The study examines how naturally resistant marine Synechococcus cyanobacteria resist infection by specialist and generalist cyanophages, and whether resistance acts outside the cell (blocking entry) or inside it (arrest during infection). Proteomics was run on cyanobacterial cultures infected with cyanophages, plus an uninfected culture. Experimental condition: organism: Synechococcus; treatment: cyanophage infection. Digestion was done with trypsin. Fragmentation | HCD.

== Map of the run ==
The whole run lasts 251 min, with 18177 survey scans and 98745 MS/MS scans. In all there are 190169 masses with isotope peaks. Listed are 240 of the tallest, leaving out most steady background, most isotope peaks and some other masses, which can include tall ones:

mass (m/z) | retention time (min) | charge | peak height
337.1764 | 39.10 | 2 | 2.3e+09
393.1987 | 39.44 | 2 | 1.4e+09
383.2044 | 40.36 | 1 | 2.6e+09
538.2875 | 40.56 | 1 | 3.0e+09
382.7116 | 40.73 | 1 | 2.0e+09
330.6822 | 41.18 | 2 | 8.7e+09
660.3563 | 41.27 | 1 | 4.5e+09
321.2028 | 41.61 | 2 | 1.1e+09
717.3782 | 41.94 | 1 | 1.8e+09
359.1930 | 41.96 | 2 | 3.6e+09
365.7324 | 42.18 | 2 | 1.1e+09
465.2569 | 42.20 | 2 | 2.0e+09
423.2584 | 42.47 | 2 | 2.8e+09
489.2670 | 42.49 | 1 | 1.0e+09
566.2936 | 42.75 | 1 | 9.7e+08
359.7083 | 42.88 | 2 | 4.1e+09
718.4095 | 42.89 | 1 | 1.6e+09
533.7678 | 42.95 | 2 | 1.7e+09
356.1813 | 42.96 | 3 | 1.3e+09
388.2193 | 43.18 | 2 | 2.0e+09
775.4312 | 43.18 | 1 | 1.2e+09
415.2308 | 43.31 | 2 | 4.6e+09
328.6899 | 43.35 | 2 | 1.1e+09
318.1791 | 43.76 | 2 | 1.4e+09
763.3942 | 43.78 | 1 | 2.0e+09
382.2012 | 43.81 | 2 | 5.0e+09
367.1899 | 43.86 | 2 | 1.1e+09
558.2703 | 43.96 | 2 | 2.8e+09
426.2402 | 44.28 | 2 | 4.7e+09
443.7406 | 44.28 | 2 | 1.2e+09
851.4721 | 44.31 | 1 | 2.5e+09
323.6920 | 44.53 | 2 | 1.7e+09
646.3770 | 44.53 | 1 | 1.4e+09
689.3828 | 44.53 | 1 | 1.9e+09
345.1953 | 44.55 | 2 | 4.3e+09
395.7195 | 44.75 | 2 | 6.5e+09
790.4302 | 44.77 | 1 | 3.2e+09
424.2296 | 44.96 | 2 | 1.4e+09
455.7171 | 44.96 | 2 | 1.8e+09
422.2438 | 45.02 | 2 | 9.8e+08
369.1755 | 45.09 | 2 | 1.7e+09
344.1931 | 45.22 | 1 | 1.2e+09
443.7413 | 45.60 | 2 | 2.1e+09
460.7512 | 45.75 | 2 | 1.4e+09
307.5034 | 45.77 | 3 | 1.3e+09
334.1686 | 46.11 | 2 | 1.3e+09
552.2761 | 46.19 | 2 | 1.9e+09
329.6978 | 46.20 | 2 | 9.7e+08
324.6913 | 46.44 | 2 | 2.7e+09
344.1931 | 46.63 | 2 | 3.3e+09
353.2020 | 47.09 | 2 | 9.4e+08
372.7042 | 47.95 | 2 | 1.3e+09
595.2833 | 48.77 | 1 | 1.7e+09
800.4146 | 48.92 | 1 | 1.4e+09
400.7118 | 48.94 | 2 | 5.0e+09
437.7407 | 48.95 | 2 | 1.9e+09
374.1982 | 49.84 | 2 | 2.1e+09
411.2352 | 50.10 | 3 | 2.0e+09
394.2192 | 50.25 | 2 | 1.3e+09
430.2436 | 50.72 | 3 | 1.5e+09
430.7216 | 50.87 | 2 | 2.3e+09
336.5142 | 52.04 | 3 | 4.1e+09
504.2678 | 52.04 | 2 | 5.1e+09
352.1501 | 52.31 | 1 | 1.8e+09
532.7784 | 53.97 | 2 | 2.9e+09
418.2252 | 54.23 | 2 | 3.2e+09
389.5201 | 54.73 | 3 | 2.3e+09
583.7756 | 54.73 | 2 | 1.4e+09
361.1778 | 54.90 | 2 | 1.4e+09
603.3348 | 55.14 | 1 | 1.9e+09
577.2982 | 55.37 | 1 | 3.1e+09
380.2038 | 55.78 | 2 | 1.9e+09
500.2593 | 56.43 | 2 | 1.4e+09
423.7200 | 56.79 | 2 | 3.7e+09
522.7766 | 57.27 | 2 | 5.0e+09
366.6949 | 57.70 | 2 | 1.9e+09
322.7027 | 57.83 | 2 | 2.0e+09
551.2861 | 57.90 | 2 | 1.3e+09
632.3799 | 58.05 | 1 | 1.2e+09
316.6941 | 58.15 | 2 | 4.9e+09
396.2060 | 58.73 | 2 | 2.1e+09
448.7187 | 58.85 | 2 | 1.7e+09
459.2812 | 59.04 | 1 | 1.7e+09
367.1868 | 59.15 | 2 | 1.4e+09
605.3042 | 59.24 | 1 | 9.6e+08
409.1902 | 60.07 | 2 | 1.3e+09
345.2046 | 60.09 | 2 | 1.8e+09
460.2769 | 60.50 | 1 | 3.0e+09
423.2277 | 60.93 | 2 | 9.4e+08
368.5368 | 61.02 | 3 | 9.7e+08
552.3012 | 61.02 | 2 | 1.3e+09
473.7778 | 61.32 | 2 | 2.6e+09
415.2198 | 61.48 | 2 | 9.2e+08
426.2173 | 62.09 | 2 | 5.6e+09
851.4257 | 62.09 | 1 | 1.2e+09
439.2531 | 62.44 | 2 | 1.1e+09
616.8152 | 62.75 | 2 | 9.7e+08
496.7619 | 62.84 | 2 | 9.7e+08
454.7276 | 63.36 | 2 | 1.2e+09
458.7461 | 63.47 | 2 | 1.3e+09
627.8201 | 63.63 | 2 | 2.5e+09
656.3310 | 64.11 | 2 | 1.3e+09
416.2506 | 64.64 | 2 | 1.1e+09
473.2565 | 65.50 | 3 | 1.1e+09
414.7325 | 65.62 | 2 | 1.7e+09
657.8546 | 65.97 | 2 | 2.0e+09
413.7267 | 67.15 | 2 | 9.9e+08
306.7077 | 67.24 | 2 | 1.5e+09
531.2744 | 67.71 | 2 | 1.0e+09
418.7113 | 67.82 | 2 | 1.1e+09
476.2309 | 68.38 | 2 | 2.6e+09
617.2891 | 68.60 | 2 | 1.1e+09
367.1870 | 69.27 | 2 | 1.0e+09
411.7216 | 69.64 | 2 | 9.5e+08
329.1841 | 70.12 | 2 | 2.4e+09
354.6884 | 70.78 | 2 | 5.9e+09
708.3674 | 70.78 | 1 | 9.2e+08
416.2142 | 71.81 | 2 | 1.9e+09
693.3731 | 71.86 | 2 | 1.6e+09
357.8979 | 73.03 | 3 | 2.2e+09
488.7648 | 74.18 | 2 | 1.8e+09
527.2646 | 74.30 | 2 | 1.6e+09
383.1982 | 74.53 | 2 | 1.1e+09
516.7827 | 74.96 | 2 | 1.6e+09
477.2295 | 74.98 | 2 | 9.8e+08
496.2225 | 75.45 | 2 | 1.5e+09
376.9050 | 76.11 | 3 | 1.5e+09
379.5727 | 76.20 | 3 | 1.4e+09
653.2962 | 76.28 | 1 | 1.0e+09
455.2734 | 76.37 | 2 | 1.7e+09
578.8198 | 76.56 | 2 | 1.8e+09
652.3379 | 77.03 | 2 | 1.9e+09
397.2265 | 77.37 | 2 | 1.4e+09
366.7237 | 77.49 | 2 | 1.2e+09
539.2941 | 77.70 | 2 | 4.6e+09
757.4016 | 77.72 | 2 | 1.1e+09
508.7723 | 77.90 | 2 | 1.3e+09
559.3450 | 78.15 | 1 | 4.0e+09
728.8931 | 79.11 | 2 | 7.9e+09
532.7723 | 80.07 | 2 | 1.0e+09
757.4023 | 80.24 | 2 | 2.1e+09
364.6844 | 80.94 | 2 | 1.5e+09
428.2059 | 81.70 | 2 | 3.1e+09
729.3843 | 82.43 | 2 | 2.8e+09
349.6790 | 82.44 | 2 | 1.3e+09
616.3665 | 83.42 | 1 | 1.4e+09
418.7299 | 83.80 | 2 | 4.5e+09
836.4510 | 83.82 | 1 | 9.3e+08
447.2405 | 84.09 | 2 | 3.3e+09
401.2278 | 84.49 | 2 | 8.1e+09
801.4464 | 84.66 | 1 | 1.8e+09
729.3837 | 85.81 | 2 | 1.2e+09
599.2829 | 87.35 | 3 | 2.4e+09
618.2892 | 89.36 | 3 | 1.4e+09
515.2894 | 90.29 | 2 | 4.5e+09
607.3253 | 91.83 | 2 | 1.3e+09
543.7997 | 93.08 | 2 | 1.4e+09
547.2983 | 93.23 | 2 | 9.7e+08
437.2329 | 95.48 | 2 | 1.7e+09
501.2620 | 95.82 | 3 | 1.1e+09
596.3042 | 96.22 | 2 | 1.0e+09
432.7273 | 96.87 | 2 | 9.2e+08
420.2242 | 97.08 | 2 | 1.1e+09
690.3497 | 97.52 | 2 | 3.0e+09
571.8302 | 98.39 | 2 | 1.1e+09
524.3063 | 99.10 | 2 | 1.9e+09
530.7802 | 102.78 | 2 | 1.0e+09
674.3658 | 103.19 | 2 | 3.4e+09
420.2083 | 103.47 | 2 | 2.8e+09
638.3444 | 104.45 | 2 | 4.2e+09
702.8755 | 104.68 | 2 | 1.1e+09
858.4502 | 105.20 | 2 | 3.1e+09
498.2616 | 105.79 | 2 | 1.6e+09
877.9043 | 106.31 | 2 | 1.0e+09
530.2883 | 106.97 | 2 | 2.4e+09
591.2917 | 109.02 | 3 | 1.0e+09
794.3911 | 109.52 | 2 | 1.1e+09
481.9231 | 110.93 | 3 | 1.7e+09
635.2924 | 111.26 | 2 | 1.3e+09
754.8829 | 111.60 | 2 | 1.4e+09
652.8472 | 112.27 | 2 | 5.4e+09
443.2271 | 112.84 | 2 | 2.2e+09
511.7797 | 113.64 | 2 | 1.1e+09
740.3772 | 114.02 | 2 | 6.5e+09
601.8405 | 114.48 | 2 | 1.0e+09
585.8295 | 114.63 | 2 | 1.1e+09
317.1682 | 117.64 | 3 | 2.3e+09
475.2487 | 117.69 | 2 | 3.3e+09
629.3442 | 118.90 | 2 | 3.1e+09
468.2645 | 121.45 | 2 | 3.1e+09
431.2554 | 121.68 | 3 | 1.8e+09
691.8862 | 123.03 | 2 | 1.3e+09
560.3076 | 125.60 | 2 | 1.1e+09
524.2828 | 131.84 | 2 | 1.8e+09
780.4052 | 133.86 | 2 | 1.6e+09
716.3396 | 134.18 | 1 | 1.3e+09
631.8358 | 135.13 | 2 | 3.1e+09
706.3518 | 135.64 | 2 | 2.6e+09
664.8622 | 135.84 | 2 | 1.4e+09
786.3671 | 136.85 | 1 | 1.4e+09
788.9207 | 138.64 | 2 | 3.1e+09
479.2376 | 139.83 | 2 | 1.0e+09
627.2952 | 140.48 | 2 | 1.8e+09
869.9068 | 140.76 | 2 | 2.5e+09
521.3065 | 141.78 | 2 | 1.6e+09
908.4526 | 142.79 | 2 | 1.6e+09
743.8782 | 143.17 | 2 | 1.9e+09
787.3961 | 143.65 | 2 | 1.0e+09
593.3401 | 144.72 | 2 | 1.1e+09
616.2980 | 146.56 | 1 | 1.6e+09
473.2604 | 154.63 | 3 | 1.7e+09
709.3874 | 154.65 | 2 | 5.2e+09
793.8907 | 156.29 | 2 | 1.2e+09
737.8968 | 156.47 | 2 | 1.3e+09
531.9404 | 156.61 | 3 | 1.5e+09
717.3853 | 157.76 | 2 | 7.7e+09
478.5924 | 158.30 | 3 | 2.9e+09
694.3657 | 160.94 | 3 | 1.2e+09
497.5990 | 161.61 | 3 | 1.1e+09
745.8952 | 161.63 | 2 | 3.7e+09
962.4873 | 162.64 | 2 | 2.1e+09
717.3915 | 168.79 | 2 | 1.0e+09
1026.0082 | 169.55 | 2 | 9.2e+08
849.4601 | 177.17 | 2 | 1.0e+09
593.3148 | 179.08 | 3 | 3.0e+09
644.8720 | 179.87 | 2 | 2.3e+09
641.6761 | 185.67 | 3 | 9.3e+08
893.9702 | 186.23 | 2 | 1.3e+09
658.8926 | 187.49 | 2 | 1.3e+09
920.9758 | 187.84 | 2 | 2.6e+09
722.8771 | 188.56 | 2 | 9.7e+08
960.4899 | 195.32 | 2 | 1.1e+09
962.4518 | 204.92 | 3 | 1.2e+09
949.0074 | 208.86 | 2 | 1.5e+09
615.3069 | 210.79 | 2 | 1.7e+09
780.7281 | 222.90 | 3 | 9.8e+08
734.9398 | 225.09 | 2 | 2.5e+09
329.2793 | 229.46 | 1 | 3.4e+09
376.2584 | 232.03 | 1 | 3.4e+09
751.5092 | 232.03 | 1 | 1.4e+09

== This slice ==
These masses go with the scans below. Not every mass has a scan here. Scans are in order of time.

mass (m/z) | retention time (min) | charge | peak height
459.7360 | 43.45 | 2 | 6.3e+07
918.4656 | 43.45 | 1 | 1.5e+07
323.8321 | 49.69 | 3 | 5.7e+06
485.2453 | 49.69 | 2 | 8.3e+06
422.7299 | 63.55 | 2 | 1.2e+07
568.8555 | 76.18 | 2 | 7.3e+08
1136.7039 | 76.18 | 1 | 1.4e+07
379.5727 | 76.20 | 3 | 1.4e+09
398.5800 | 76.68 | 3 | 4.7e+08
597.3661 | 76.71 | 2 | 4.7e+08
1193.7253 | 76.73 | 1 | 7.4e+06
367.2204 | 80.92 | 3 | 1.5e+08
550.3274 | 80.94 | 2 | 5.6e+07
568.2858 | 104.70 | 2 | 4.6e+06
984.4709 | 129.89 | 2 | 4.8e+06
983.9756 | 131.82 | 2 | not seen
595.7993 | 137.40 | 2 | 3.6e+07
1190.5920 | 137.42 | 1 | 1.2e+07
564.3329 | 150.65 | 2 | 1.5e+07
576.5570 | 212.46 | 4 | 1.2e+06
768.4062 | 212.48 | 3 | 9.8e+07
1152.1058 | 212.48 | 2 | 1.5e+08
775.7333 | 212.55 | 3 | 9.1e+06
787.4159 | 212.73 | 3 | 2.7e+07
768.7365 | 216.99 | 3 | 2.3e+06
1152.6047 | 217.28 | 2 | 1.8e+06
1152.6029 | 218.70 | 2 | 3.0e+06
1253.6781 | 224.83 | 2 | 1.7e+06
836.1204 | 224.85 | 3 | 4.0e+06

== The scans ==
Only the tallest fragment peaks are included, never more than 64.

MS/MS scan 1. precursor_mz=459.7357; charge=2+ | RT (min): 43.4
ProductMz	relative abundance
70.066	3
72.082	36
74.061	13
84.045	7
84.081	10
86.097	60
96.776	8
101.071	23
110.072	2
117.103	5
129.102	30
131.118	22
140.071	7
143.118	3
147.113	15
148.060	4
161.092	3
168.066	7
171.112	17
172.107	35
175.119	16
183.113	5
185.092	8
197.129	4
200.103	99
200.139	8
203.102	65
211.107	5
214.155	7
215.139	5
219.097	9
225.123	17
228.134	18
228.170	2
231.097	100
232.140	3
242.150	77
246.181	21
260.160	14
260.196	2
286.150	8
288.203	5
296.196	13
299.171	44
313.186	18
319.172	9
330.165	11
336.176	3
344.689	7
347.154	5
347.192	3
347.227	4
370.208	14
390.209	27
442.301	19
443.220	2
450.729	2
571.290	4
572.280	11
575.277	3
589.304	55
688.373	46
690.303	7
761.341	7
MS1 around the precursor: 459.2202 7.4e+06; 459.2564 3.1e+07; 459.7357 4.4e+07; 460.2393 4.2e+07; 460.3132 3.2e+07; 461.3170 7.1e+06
Suggested sequence: TEVQAASGR
Estimated confidence: firm
Labelled peaks:
m/z 72.08: V immonium
m/z 74.06: a1
m/z 84.05: E-H2O immonium
m/z 101.07: Q immonium
m/z 175.12: y1
m/z 203.10: a2
m/z 231.10: b2
m/z 232.14: y2
m/z 286.15: y6-H2O 2+
m/z 299.17: internal-VQA
m/z 319.17: y3
m/z 330.17: b3
m/z 336.18: y7-NH3 2+
m/z 344.69: y7 2+
m/z 370.21: internal-VQAA
m/z 390.21: y4
m/z 450.73: prec-H2O 2+
m/z 571.29: y6-H2O
m/z 572.28: y6-NH3
m/z 589.30: y6
m/z 688.37: y7

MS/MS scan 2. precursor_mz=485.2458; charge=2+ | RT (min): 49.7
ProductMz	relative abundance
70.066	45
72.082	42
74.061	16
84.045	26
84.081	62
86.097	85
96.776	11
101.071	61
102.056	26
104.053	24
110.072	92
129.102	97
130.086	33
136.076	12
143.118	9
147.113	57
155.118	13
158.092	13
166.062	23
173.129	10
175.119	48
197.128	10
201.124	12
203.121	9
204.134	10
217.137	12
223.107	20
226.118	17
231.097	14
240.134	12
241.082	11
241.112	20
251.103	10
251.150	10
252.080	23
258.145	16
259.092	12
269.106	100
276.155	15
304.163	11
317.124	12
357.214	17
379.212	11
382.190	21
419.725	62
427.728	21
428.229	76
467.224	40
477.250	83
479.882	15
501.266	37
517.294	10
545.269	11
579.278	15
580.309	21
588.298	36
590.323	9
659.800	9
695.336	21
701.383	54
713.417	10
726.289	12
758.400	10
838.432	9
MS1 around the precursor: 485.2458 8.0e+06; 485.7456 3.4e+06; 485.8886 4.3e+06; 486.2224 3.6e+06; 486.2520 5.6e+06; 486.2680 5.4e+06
Suggested sequence: MHLSPQEK
Estimated confidence: firm
Labelled peaks:
m/z 70.07: P immonium
m/z 84.05: E-H2O immonium
m/z 84.08: K-NH3 immonium
m/z 86.10: L/I immonium
m/z 101.07: Q immonium
m/z 102.06: E immonium
m/z 104.05: M immonium
m/z 110.07: H immonium
m/z 129.10: y1-H2O
m/z 130.09: y1-NH3
m/z 147.11: y1
m/z 241.11: a2
m/z 258.15: y2-H2O
m/z 269.11: b2
m/z 276.16: y2
m/z 382.19: b3
m/z 419.73: y7 2+
m/z 501.27: y4
m/z 588.30: y5
m/z 701.38: y6
m/z 838.43: y7

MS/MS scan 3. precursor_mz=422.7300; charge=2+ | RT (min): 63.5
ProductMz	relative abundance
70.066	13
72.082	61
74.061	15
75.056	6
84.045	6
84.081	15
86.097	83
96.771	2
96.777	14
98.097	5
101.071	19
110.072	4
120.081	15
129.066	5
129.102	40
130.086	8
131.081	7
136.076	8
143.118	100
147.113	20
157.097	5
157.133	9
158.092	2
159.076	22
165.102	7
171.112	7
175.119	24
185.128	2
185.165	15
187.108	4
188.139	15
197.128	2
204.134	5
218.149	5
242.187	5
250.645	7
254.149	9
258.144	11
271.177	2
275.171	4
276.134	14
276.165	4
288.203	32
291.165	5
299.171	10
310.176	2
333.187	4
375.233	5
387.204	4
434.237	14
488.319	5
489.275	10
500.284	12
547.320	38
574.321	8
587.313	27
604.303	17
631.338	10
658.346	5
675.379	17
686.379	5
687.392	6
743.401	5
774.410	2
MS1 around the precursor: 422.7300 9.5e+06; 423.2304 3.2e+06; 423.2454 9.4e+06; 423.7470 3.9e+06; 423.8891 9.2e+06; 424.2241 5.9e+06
Suggested sequence: TGVSPDIR
Estimated confidence: firm
Labelled peaks:
m/z 70.07: P immonium
m/z 72.08: V immonium
m/z 74.06: a1
m/z 86.10: L/I immonium
m/z 131.08: a2
m/z 158.09: y1-NH3
m/z 159.08: b2
m/z 175.12: y1
m/z 250.65: y4 2+
m/z 258.14: b3
m/z 271.18: y2-NH3
m/z 288.20: y2
m/z 500.28: y4
m/z 587.31: y5
m/z 686.38: y6
m/z 743.40: y7

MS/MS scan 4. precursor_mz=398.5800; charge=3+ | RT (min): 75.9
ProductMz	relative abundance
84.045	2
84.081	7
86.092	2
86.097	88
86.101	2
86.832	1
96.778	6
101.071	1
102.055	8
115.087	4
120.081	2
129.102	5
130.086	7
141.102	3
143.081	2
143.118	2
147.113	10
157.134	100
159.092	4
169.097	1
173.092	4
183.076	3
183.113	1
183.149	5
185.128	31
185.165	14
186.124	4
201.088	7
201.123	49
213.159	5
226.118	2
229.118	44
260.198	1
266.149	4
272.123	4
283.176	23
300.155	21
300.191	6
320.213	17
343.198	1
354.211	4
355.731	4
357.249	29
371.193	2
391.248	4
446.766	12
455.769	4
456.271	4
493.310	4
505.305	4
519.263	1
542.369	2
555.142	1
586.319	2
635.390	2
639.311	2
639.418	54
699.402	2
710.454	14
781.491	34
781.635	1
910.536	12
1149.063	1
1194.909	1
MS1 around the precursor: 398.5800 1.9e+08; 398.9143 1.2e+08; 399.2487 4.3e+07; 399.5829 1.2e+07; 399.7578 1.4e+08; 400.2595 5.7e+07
Suggested sequence: ALVEAAPK[Carbamidomethyl]PIK
Estimated confidence: good
Labelled peaks:
m/z 84.05: E-H2O immonium
m/z 84.08: K-NH3 immonium
m/z 86.10: L/I immonium
m/z 102.06: E immonium
m/z 115.09: internal-AA-CO
m/z 129.10: y1-H2O
m/z 130.09: y1-NH3
m/z 141.10: internal-AP-CO
m/z 143.08: internal-AA
m/z 147.11: y1
m/z 157.13: a2
m/z 169.10: internal-AP
m/z 173.09: internal-EA-CO
m/z 183.08: internal-EA-H2O
m/z 185.13: b2
m/z 185.17: internal-LV-CO
m/z 201.09: internal-EA
m/z 201.12: internal-VE-CO
m/z 213.16: internal-LV
m/z 229.12: internal-VE
m/z 260.20: y2
m/z 272.12: internal-EAA
m/z 283.18: internal-PK[Carbamidomethyl]
m/z 300.16: internal-VEA
m/z 320.21: y5 2+
m/z 354.21: internal-APK[Carbamidomethyl]
m/z 355.73: y6 2+
m/z 357.25: y3
m/z 371.19: internal-VEAA
m/z 391.25: y7 2+
m/z 446.77: y8-H2O 2+
m/z 455.77: y8 2+
m/z 456.27: y8 2+ iso1
m/z 493.31: internal-PK[Carbamidomethyl]PI
m/z 505.31: y9 2+
m/z 542.37: y4
m/z 639.42: y5
m/z 710.45: y6
m/z 781.49: y7
m/z 910.54: y8

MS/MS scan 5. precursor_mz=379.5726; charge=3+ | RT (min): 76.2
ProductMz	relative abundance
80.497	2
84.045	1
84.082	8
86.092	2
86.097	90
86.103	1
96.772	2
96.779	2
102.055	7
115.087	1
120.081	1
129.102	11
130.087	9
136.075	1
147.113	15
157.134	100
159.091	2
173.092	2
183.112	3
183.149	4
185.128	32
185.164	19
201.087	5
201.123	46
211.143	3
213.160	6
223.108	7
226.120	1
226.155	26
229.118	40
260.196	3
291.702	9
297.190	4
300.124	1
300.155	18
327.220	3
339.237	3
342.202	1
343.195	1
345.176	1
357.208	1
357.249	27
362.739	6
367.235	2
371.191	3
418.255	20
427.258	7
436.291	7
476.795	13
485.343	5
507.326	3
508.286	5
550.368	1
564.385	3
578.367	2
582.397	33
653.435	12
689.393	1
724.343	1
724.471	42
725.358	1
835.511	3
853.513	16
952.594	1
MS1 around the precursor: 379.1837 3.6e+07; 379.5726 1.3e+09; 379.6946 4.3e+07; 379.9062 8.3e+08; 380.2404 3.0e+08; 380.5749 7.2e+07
Compared with scan 4, the neutral mass is about 57.02 Da lighter. The peaks in common include that scan's b2, y1, y2 and y3. Moved by the same mass, divided by the ion's charge: that scan's y4 to 485.34, y5 to 582.40, y5 2+ to 291.70, y6 to 653.44, y6 2+ to 327.22.
Suggested sequence: ALVEAAPKPIK
Estimated confidence: firm
Labelled peaks:
m/z 84.05: E-H2O immonium
m/z 84.08: K-NH3 immonium
m/z 86.10: L/I immonium
m/z 102.06: E immonium
m/z 129.10: y1-H2O
m/z 130.09: y1-NH3
m/z 147.11: y1
m/z 157.13: a2
m/z 173.09: internal-EA-CO
m/z 183.15: internal-PI-CO
m/z 185.13: b2
m/z 185.16: internal-LV-CO
m/z 201.09: internal-EA
m/z 201.12: internal-VE-CO
m/z 211.14: internal-PI
m/z 213.16: internal-LV
m/z 226.16: internal-PK
m/z 229.12: internal-VE
m/z 260.20: y2
m/z 291.70: y5 2+
m/z 297.19: internal-APK
m/z 300.16: internal-VEA
m/z 327.22: y6 2+
m/z 339.24: y3-H2O
m/z 342.20: internal-LVE
m/z 357.25: y3
m/z 362.74: y7 2+
m/z 371.19: internal-VEAA
m/z 418.26: y8-H2O 2+
m/z 427.26: y8 2+
m/z 436.29: internal-PKPI
m/z 476.80: y9 2+
m/z 485.34: y4
m/z 582.40: y5
m/z 653.44: y6
m/z 724.47: y7
m/z 835.51: y8-H2O
m/z 853.51: y8

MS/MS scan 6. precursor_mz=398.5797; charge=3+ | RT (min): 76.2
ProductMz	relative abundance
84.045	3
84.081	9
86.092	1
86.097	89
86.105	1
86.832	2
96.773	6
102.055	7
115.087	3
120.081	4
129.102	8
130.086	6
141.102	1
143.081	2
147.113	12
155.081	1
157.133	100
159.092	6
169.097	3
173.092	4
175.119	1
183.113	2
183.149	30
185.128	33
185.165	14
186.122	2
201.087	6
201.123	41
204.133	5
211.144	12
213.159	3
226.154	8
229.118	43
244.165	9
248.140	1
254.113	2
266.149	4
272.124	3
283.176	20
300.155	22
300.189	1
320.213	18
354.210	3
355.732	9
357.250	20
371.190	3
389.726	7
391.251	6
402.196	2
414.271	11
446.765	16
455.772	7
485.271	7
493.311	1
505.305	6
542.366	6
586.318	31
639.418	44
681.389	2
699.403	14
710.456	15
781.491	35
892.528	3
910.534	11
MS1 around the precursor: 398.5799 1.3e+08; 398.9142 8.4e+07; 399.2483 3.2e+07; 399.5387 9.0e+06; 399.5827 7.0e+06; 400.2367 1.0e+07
The same precursor as scan 4 and at about the same time. Shared peaks include that scan's y5 2+, y6, y6 2+, y7, y7 2+, y8, y8 2+ and y9 2+.
Suggested sequence: ALVEAAPK[Carbamidomethyl]PIK
Estimated confidence: fair
Labelled peaks:
m/z 84.05: E-H2O immonium
m/z 84.08: K-NH3 immonium
m/z 86.10: L/I immonium
m/z 102.06: E immonium
m/z 115.09: internal-AA-CO
m/z 129.10: y1-H2O
m/z 130.09: y1-NH3
m/z 141.10: internal-AP-CO
m/z 143.08: internal-AA
m/z 147.11: y1
m/z 157.13: a2
m/z 169.10: internal-AP
m/z 173.09: internal-EA-CO
m/z 183.15: internal-PI-CO
m/z 185.13: b2
m/z 185.17: internal-LV-CO
m/z 201.09: internal-EA
m/z 201.12: internal-VE-CO
m/z 211.14: internal-PI
m/z 213.16: internal-LV
m/z 229.12: internal-VE
m/z 254.11: internal-EAA-H2O
m/z 272.12: internal-EAA
m/z 283.18: internal-PK[Carbamidomethyl]
m/z 300.16: internal-VEA
m/z 320.21: y5 2+
m/z 355.73: y6 2+
m/z 357.25: y3
m/z 371.19: internal-VEAA
m/z 391.25: y7 2+
m/z 446.77: y8-H2O 2+
m/z 455.77: y8 2+
m/z 493.31: internal-PK[Carbamidomethyl]PI
m/z 505.31: y9 2+
m/z 542.37: y4
m/z 639.42: y5
m/z 710.46: y6
m/z 781.49: y7
m/z 892.53: y8-H2O
m/z 910.53: y8

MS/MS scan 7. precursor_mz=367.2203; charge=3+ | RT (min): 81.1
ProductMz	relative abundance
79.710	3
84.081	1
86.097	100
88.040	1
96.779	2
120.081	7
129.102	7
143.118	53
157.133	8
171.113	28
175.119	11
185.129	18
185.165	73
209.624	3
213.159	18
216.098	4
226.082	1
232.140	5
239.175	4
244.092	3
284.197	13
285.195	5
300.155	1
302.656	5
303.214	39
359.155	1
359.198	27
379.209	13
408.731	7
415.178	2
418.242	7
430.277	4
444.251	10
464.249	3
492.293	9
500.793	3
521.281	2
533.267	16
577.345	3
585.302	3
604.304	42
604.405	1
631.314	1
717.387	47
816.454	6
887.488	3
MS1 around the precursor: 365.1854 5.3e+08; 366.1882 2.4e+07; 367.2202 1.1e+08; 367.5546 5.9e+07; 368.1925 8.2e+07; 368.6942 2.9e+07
Suggested sequence: VIAVLADDKR
Estimated confidence: firm
Labelled peaks:
m/z 84.08: K-NH3 immonium
m/z 86.10: L/I immonium
m/z 88.04: D immonium
m/z 143.12: internal-AV-CO
m/z 157.13: internal-IA-CO
m/z 171.11: internal-AV
m/z 175.12: y1
m/z 185.13: internal-IA
m/z 185.17: a2
m/z 209.62: y3 2+
m/z 213.16: b2
m/z 284.20: b3
m/z 300.16: internal-LAD
m/z 302.66: y5 2+
m/z 303.21: y2
m/z 359.16: internal-DDK
m/z 359.20: y6 2+
m/z 408.73: y7 2+
m/z 415.18: internal-LADD
m/z 418.24: y3
m/z 444.25: y8 2+
m/z 500.79: y9 2+
m/z 533.27: y4
m/z 604.30: y5
m/z 717.39: y6
m/z 816.45: y7
m/z 887.49: y8

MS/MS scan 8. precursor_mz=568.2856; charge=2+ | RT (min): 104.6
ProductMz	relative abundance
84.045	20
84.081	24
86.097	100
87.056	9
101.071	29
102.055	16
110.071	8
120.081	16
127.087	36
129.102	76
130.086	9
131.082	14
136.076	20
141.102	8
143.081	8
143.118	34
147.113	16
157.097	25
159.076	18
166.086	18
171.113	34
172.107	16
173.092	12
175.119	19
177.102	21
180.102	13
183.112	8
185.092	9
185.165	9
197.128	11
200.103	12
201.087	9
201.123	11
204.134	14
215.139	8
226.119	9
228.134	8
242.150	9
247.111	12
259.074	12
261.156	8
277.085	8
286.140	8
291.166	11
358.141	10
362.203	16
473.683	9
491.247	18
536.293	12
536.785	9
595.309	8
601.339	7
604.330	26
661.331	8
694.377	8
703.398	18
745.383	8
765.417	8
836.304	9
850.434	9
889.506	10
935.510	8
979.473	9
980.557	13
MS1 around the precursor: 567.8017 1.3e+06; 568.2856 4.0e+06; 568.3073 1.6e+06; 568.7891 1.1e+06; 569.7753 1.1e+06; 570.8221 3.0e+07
Suggested sequence: GVEM[Oxidation]VLEASGK
Estimated confidence: firm
Labelled peaks:
m/z 84.05: E-H2O immonium
m/z 84.08: K-NH3 immonium
m/z 86.10: L/I immonium
m/z 102.06: E immonium
m/z 129.10: a2
m/z 130.09: y1-NH3
m/z 147.11: y1
m/z 157.10: b2
m/z 204.13: y2
m/z 286.14: b3
m/z 291.17: y3
m/z 362.20: y4
m/z 491.25: y5
m/z 604.33: y6
m/z 703.40: y7
m/z 850.43: y8
m/z 979.47: y9

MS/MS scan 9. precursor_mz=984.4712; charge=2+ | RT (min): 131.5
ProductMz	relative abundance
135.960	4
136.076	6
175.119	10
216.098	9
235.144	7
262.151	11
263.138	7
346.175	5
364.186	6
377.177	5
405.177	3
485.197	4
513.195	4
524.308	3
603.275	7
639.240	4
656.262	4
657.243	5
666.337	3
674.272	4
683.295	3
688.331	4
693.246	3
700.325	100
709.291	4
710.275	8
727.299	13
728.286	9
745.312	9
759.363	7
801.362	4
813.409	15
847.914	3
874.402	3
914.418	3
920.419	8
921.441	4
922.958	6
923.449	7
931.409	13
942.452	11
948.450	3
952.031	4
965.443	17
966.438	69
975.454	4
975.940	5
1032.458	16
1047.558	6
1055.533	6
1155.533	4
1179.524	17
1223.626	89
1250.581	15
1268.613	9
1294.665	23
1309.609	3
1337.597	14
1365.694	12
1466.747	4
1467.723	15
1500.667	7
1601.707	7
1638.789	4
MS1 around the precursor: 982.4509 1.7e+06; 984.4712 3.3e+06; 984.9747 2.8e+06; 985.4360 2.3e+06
Suggested sequence: SQNN[Deamidated]GTAAPALELPPEDSR
Estimated confidence: good
Labelled peaks:
m/z 175.12: y1
m/z 216.10: b2
m/z 262.15: y2
m/z 377.18: y3
m/z 524.31: internal-PALEL
m/z 603.28: y5
m/z 656.26: b7-H2O
m/z 657.24: b7-NH3
m/z 674.27: b7
m/z 683.30: y6-NH3
m/z 700.33: y6
m/z 727.30: b8-H2O
m/z 728.29: b8-NH3
m/z 745.31: b8
m/z 813.41: y7
m/z 942.45: y8
m/z 975.45: prec-H2O 2+
m/z 1055.53: y9
m/z 1155.53: b12
m/z 1223.63: y11
m/z 1268.61: b13
m/z 1294.67: y12
m/z 1365.69: y13
m/z 1466.75: y14
m/z 1638.79: y16

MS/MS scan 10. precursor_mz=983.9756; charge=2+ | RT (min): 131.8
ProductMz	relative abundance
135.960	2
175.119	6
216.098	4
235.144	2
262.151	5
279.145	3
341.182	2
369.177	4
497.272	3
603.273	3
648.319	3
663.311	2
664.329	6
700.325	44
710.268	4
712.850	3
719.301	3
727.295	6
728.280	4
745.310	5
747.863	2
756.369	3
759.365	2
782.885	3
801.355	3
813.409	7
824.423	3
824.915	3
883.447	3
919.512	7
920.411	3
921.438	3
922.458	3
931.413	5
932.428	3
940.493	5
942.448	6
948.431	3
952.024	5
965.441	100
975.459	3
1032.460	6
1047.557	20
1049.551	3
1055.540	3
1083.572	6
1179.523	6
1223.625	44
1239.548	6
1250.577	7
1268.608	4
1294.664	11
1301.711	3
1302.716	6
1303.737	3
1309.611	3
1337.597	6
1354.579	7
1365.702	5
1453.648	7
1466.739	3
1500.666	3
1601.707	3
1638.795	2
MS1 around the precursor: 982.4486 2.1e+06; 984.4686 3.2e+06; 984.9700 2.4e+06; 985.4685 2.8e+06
Relative to scan 9, the neutral mass is about 0.99 Da lighter. Shared peaks include scan 9's y6, y7, y8, y9, y11, y12, y13 and y14.
Suggested sequence: SQNNGTAAPALELPPEDSR
Estimated confidence: firm
Labelled peaks:
m/z 175.12: y1
m/z 216.10: b2
m/z 262.15: y2
m/z 341.18: internal-TAAP
m/z 603.27: y5
m/z 700.33: y6
m/z 727.30: b8-NH3
m/z 813.41: y7
m/z 942.45: y8
m/z 975.46: prec-NH3 2+
m/z 1055.54: y9
m/z 1223.63: y11
m/z 1294.66: y12
m/z 1365.70: y13
m/z 1466.74: y14

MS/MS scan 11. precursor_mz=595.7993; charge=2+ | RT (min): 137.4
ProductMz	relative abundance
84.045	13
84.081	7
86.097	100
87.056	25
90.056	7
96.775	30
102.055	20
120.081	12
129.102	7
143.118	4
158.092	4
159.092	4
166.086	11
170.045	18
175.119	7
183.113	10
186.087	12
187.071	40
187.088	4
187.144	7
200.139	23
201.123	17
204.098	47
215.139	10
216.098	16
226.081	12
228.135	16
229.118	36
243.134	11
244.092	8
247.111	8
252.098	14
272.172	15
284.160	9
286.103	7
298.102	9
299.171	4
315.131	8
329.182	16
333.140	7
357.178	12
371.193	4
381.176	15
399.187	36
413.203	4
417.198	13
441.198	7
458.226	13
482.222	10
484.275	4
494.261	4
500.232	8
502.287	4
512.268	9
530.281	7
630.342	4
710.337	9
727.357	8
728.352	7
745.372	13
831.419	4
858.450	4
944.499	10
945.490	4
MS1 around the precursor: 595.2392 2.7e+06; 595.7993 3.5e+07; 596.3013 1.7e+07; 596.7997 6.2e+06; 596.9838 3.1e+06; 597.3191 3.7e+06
Suggested sequence: IDSTITNLENA
Estimated confidence: firm
Labelled peaks:
m/z 84.05: E-H2O immonium
m/z 86.10: L/I immonium
m/z 87.06: N immonium
m/z 90.06: y1
m/z 102.06: E immonium
m/z 186.09: y2-H2O
m/z 187.07: y2-NH3
m/z 187.14: internal-TI-CO
m/z 200.14: internal-NL-CO
m/z 201.12: a2
m/z 204.10: y2
m/z 215.14: internal-TI
m/z 216.10: internal-TN
m/z 226.08: internal-EN-H2O
m/z 228.14: internal-NL
m/z 229.12: b2
m/z 243.13: internal-LE
m/z 244.09: internal-EN
m/z 315.13: y3-H2O
m/z 329.18: internal-ITN
m/z 333.14: y3
m/z 357.18: internal-NLE
m/z 399.19: b4-H2O
m/z 417.20: b4
m/z 458.23: internal-TNLE
m/z 502.29: a5
m/z 512.27: b5-H2O
m/z 530.28: b5
m/z 727.36: b7-H2O
m/z 728.35: b7-NH3
m/z 745.37: b7
m/z 858.45: b8

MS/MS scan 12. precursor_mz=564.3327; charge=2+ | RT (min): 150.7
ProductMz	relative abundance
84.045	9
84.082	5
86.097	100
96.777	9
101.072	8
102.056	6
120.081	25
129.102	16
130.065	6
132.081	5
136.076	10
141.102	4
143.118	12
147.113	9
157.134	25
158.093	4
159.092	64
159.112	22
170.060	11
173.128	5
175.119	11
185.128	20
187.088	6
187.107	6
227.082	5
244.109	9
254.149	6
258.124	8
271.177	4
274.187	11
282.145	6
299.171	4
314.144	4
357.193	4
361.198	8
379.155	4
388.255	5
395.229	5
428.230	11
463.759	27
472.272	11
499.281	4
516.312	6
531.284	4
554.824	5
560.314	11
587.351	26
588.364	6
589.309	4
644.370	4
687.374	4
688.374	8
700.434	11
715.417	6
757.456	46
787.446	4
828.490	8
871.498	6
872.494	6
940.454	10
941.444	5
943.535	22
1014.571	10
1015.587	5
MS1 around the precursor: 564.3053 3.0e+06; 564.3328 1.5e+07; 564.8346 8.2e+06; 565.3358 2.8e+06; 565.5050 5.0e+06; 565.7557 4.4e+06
Suggested sequence: IAWGIAQQLK
Estimated confidence: firm
Labelled peaks:
m/z 84.05: Q-NH3 immonium
m/z 84.08: K-NH3 immonium
m/z 86.10: L/I immonium
m/z 101.07: Q immonium
m/z 129.10: y1-H2O
m/z 147.11: y1
m/z 157.13: a2
m/z 159.09: W immonium
m/z 185.13: b2
m/z 244.11: internal-WG
m/z 258.12: internal-AW
m/z 357.19: internal-WGI
m/z 388.26: y3
m/z 428.23: b4
m/z 463.76: y8-NH3 2+
m/z 472.27: y8 2+
m/z 516.31: y4
m/z 587.35: y5
m/z 700.43: y6
m/z 757.46: y7
m/z 943.54: y8
m/z 1014.57: y9

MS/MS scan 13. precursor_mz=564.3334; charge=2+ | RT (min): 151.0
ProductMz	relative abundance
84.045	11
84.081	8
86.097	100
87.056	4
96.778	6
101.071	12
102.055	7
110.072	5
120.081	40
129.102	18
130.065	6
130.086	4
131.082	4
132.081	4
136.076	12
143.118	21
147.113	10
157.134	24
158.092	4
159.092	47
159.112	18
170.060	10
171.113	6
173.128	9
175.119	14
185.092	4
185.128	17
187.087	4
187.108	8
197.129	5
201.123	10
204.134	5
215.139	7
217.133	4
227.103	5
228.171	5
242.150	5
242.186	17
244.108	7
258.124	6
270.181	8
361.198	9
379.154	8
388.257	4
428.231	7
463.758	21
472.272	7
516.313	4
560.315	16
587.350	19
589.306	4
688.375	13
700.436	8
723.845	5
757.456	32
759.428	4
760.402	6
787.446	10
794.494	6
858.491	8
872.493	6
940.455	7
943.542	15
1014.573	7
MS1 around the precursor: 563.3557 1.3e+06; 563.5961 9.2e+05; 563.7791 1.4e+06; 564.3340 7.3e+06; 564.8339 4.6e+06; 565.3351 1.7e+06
The same precursor as scan 12 and at about the same time. The peaks in common include that scan's y3, y4, y5, y6, y7, y8, y8 2+ and y9.
Suggested sequence: IAWGIAQQLK
Estimated confidence: firm
Labelled peaks:
m/z 84.05: Q-NH3 immonium
m/z 84.08: K-NH3 immonium
m/z 86.10: L/I immonium
m/z 101.07: Q immonium
m/z 129.10: y1-H2O
m/z 130.09: y1-NH3
m/z 143.12: internal-GI-CO
m/z 147.11: y1
m/z 157.13: a2
m/z 159.09: W immonium
m/z 171.11: internal-GI
m/z 185.13: b2
m/z 242.15: internal-QL
m/z 242.19: y2-H2O
m/z 244.11: internal-WG
m/z 258.12: internal-AW
m/z 388.26: y3
m/z 428.23: b4
m/z 463.76: y8-NH3 2+
m/z 472.27: y8 2+
m/z 516.31: y4
m/z 587.35: y5
m/z 700.44: y6
m/z 757.46: y7
m/z 943.54: y8
m/z 1014.57: y9

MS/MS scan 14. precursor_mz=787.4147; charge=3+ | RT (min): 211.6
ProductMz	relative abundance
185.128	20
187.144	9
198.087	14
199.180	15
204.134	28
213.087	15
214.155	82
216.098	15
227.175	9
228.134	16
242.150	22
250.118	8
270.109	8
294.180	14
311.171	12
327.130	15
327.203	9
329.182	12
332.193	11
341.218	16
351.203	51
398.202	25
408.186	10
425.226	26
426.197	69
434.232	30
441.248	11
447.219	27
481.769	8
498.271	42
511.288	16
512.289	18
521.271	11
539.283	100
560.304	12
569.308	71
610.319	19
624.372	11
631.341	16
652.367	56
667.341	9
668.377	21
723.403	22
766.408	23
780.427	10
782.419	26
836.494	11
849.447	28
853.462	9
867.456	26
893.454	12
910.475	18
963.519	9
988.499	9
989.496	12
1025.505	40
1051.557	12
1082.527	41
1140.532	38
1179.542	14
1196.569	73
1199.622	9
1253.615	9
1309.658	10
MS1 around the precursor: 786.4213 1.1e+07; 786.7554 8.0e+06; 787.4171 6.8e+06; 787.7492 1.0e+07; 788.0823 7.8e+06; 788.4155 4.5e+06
Suggested sequence: unidentified

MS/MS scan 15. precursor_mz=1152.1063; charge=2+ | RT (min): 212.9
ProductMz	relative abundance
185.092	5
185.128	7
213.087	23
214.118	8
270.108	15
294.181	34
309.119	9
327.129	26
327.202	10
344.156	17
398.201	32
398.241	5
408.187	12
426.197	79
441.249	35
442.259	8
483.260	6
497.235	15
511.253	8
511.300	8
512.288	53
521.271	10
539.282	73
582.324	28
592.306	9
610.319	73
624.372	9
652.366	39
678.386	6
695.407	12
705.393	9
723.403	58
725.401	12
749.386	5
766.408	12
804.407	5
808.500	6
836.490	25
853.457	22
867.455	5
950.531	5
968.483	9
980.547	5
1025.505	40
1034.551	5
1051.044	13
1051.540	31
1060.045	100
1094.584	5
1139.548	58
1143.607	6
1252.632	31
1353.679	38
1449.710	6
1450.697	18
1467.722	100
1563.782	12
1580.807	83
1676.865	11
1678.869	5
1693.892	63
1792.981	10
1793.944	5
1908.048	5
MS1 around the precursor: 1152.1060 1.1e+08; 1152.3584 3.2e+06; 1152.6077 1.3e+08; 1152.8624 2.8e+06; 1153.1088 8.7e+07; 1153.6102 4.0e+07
Suggested sequence: ALPDGGVIINTLNGDQNVAFFK
Estimated confidence: firm
Labelled peaks:
m/z 185.09: internal-PD-CO
m/z 185.13: b2
m/z 213.09: internal-PD
m/z 214.12: internal-NV
m/z 270.11: internal-PDG
m/z 294.18: y2
m/z 327.13: internal-PDGG
m/z 327.20: internal-GGVI
m/z 426.20: internal-PDGGV
m/z 441.25: y3
m/z 511.25: b6
m/z 512.29: y4
m/z 539.28: internal-PDGGVI
m/z 582.32: a7
m/z 592.31: b7-H2O
m/z 610.32: b7
m/z 695.41: a8
m/z 705.39: b8-H2O
m/z 723.40: b8
m/z 725.40: y6
m/z 836.49: b9
m/z 853.46: y7
m/z 950.53: b10
m/z 968.48: y8
m/z 1025.51: y9
m/z 1034.55: b11-NH3
m/z 1051.04: y20-H2O 2+
m/z 1051.54: y20-NH3 2+
m/z 1060.05: y20 2+
m/z 1139.55: y10
m/z 1252.63: y11
m/z 1353.68: y12
m/z 1449.71: y13-H2O
m/z 1450.70: y13-NH3
m/z 1467.72: y13
m/z 1563.78: y14-NH3
m/z 1580.81: y14
m/z 1676.87: y15-NH3
m/z 1693.89: y15

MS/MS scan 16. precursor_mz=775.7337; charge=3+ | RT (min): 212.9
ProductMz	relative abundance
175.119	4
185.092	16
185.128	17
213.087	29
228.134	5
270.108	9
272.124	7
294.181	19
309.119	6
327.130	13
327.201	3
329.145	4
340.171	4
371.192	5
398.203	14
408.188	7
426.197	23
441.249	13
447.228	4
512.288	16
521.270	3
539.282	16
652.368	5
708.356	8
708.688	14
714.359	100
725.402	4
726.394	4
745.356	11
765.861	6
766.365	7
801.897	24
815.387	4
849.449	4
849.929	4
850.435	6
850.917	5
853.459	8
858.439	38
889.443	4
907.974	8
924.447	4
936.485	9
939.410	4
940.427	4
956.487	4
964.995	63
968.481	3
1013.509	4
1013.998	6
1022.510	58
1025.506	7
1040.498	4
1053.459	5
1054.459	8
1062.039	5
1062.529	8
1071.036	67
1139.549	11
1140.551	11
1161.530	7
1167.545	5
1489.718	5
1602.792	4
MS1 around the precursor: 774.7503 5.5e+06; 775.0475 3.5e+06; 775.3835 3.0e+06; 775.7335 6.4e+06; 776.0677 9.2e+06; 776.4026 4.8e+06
Suggested sequence: no peptide assigned

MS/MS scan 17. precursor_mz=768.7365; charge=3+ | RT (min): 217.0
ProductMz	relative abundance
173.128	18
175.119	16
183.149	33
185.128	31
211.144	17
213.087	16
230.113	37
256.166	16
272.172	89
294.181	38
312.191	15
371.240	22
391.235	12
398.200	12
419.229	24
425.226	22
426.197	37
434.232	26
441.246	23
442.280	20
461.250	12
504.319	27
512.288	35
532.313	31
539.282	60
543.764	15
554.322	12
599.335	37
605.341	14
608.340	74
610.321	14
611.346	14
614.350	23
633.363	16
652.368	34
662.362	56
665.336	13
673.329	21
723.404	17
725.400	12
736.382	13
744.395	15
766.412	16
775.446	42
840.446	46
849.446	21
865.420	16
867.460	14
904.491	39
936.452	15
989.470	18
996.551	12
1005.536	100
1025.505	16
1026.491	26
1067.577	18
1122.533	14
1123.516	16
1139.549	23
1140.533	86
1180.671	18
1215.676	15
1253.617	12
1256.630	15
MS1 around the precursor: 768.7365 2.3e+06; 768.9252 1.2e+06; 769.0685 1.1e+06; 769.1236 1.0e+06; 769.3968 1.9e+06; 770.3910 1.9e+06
Relative to scan 15, the neutral mass is about 0.99 Da heavier. Recurring here: scan 15's b2, b7, b8, y2, y3, y4, y6 and y9. Moved by the same mass: scan 15's y10 to 1140.53, y11 to 1253.62.
Suggested sequence: ALPDGGVIINTLN[Deamidated]GDQNVAFFK
Estimated confidence: good
Next best: ALPDGGVIINTLNGDQ[Deamidated]NVAFFK - speculative
Labelled peaks (best match):
m/z 185.13: b2
m/z 294.18: y2
m/z 441.25: y3
m/z 512.29: y4
m/z 610.32: b7
m/z 723.40: b8
m/z 725.40: y6
m/z 1025.51: y9
m/z 1122.53: y10-H2O
m/z 1123.52: y10-NH3
m/z 1140.53: y10
m/z 1253.62: y11

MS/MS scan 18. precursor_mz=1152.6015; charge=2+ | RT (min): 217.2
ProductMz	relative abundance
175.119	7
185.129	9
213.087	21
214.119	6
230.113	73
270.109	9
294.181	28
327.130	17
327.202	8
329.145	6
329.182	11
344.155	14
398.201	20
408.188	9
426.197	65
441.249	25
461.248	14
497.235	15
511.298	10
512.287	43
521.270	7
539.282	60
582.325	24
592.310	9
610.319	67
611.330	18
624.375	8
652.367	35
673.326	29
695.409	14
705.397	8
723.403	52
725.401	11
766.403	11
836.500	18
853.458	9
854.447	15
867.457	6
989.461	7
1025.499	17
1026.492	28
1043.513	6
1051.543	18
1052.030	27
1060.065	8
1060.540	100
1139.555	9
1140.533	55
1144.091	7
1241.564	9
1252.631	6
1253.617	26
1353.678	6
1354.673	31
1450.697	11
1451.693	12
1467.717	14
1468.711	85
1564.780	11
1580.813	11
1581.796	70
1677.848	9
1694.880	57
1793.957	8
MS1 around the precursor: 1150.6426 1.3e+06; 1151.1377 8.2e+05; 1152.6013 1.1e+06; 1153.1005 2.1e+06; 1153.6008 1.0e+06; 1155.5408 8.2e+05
The same neutral mass as scan 17, in a different charge state and at about the same time. Recurring here: that scan's b8, y2, y3, y4, y6, y9, y10 and y11.
Suggested sequence: ALPDGGVIINTLN[Deamidated]GDQNVAFFK
Estimated confidence: fair
Next best: ALPDGGVIINTLNGDQ[Deamidated]NVAFFK - speculative
Labelled peaks (best match):
m/z 185.13: b2
m/z 213.09: internal-PD
m/z 214.12: internal-NV
m/z 270.11: internal-PDG
m/z 294.18: y2
m/z 327.13: internal-PDGG
m/z 327.20: internal-GGVI
m/z 329.15: internal-DGGV
m/z 329.18: internal-INT
m/z 426.20: internal-PDGGV
m/z 441.25: y3
m/z 512.29: y4
m/z 539.28: internal-PDGGVI
m/z 582.33: a7
m/z 592.31: b7-H2O
m/z 610.32: b7
m/z 695.41: a8
m/z 705.40: b8-H2O
m/z 723.40: b8
m/z 725.40: y6
m/z 853.46: y7
m/z 1025.50: y9
m/z 1051.54: y20-H2O 2+
m/z 1052.03: y20-NH3 2+
m/z 1060.54: y20 2+
m/z 1140.53: y10
m/z 1144.09: prec-NH3 2+
m/z 1253.62: y11
m/z 1354.67: y12
m/z 1450.70: y13-H2O
m/z 1451.69: y13-NH3
m/z 1468.71: y13
m/z 1564.78: y14-NH3
m/z 1581.80: y14
m/z 1677.85: y15-NH3
m/z 1694.88: y15
m/z 1793.96: y16

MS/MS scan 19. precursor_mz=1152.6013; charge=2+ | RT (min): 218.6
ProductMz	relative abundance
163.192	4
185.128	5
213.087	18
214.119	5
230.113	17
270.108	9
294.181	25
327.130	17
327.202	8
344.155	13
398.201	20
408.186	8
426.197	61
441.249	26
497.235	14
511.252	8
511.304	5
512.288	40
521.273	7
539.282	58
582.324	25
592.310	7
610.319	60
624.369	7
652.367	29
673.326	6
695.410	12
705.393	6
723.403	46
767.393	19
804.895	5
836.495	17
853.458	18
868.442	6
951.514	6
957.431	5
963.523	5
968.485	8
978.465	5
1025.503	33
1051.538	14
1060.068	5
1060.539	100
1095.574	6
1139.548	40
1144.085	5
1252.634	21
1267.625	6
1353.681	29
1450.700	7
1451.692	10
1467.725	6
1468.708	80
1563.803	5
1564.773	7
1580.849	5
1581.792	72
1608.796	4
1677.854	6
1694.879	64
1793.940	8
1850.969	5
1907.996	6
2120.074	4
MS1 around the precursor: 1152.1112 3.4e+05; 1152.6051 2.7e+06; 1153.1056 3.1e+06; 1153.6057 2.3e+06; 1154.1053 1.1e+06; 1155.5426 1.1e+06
Same neutral mass as scan 17, in a different charge state, but 2 min later. A modification may sit on another residue here, which would move the fragments between the two sites. Recurring here: scan 17's b2, b7, b8, y2, y3, y4 and y9.
Suggested sequence: ALPDGGVIIN[Deamidated]TLNGDQNVAFFK
Estimated confidence: firm
Labelled peaks:
m/z 185.13: b2
m/z 213.09: internal-PD
m/z 214.12: internal-NV
m/z 270.11: internal-PDG
m/z 294.18: y2
m/z 327.13: internal-PDGG
m/z 327.20: internal-GGVI
m/z 426.20: internal-PDGGV
m/z 441.25: y3
m/z 511.25: b6
m/z 512.29: y4
m/z 539.28: internal-PDGGVI
m/z 582.32: a7
m/z 592.31: b7-H2O
m/z 610.32: b7
m/z 695.41: a8
m/z 705.39: b8-H2O
m/z 723.40: b8
m/z 836.50: b9
m/z 853.46: y7
m/z 951.51: b10
m/z 968.49: y8
m/z 1025.50: y9
m/z 1051.54: y20-H2O 2+
m/z 1060.54: y20 2+
m/z 1139.55: y10
m/z 1144.09: prec-NH3 2+
m/z 1252.63: y11
m/z 1353.68: y12
m/z 1450.70: y13-H2O
m/z 1451.69: y13-NH3
m/z 1468.71: y13
m/z 1564.77: y14-NH3
m/z 1581.79: y14
m/z 1677.85: y15-NH3
m/z 1694.88: y15
m/z 1793.94: y16
m/z 1850.97: y17
m/z 1908.00: y18
m/z 2120.07: y20

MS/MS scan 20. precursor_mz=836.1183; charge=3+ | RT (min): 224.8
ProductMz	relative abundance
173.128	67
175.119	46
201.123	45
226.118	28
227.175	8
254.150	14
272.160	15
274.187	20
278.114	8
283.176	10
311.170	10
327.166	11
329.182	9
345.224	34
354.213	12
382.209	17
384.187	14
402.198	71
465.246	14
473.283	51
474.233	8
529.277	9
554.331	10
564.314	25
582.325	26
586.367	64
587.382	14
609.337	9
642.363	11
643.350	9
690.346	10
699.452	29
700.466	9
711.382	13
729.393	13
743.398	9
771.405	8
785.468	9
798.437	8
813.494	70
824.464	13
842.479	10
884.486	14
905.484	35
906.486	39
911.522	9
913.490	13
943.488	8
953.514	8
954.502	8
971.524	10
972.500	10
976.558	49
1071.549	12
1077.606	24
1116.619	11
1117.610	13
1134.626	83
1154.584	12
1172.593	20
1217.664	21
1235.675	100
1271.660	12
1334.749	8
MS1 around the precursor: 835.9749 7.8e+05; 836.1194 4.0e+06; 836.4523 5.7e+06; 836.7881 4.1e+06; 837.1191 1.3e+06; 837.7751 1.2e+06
Suggested sequence: SIAGPGVFIESNVTGTYNLLQAVR
Estimated confidence: firm
Labelled peaks:
m/z 173.13: a2
m/z 175.12: y1
m/z 201.12: b2
m/z 226.12: internal-AGP
m/z 227.18: internal-LL
m/z 254.15: b3-H2O
m/z 272.16: b3
m/z 274.19: y2
m/z 278.11: internal-YN
m/z 311.17: b4-H2O
m/z 329.18: b4
m/z 345.22: y3
m/z 402.20: internal-SNVT
m/z 465.25: b6-H2O
m/z 473.28: y4
m/z 554.33: a7
m/z 564.31: b7-H2O
m/z 582.33: b7
m/z 586.37: y5
m/z 609.34: y11-H2O 2+
m/z 699.45: y6
m/z 711.38: b8-H2O
m/z 729.39: b8
m/z 813.49: y7
m/z 824.46: b9-H2O
m/z 842.48: b9
m/z 953.51: b10-H2O
m/z 954.50: y17-NH3 2+
m/z 971.52: b10
m/z 976.56: y8
m/z 1077.61: y9
m/z 1116.62: y10-H2O
m/z 1117.61: y10-NH3
m/z 1134.63: y10
m/z 1154.58: b12-H2O
m/z 1172.59: b12
m/z 1217.66: y11-H2O
m/z 1235.68: y11
m/z 1271.66: b13
m/z 1334.75: y12

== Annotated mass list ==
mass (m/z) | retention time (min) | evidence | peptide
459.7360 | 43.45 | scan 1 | TEVQAASGR
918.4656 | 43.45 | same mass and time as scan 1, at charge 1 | TEVQAASGR
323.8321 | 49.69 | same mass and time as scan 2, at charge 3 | MHLSPQEK
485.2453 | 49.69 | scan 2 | MHLSPQEK
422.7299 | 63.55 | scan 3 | TGVSPDIR
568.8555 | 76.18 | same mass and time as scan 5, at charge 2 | ALVEAAPKPIK
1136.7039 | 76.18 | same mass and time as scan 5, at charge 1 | ALVEAAPKPIK
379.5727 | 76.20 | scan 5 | ALVEAAPKPIK
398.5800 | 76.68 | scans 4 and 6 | ALVEAAPK[Carbamidomethyl]PIK
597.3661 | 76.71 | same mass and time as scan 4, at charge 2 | ALVEAAPK[Carbamidomethyl]PIK
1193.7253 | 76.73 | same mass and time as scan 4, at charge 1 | ALVEAAPK[Carbamidomethyl]PIK
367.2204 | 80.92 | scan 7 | VIAVLADDKR
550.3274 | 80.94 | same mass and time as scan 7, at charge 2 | VIAVLADDKR
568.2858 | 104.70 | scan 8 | GVEM[Oxidation]VLEASGK
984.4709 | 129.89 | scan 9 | SQNN[Deamidated]GTAAPALELPPEDSR
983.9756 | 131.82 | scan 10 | SQNNGTAAPALELPPEDSR
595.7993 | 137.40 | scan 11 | IDSTITNLENA
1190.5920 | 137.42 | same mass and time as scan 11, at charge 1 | IDSTITNLENA
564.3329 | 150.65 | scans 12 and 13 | IAWGIAQQLK
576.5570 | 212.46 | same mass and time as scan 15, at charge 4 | ALPDGGVIINTLNGDQNVAFFK
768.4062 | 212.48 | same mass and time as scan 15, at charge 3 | ALPDGGVIINTLNGDQNVAFFK
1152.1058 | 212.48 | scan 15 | ALPDGGVIINTLNGDQNVAFFK
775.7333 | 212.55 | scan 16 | no label
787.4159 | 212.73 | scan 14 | no label
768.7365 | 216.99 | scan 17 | ALPDGGVIINTLN[Deamidated]GDQNVAFFK (site uncertain)
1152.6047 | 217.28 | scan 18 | ALPDGGVIINTLN[Deamidated]GDQNVAFFK (site uncertain)
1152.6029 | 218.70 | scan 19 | ALPDGGVIIN[Deamidated]TLNGDQNVAFFK
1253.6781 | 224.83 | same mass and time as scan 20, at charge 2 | SIAGPGVFIESNVTGTYNLLQAVR
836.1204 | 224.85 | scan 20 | SIAGPGVFIESNVTGTYNLLQAVR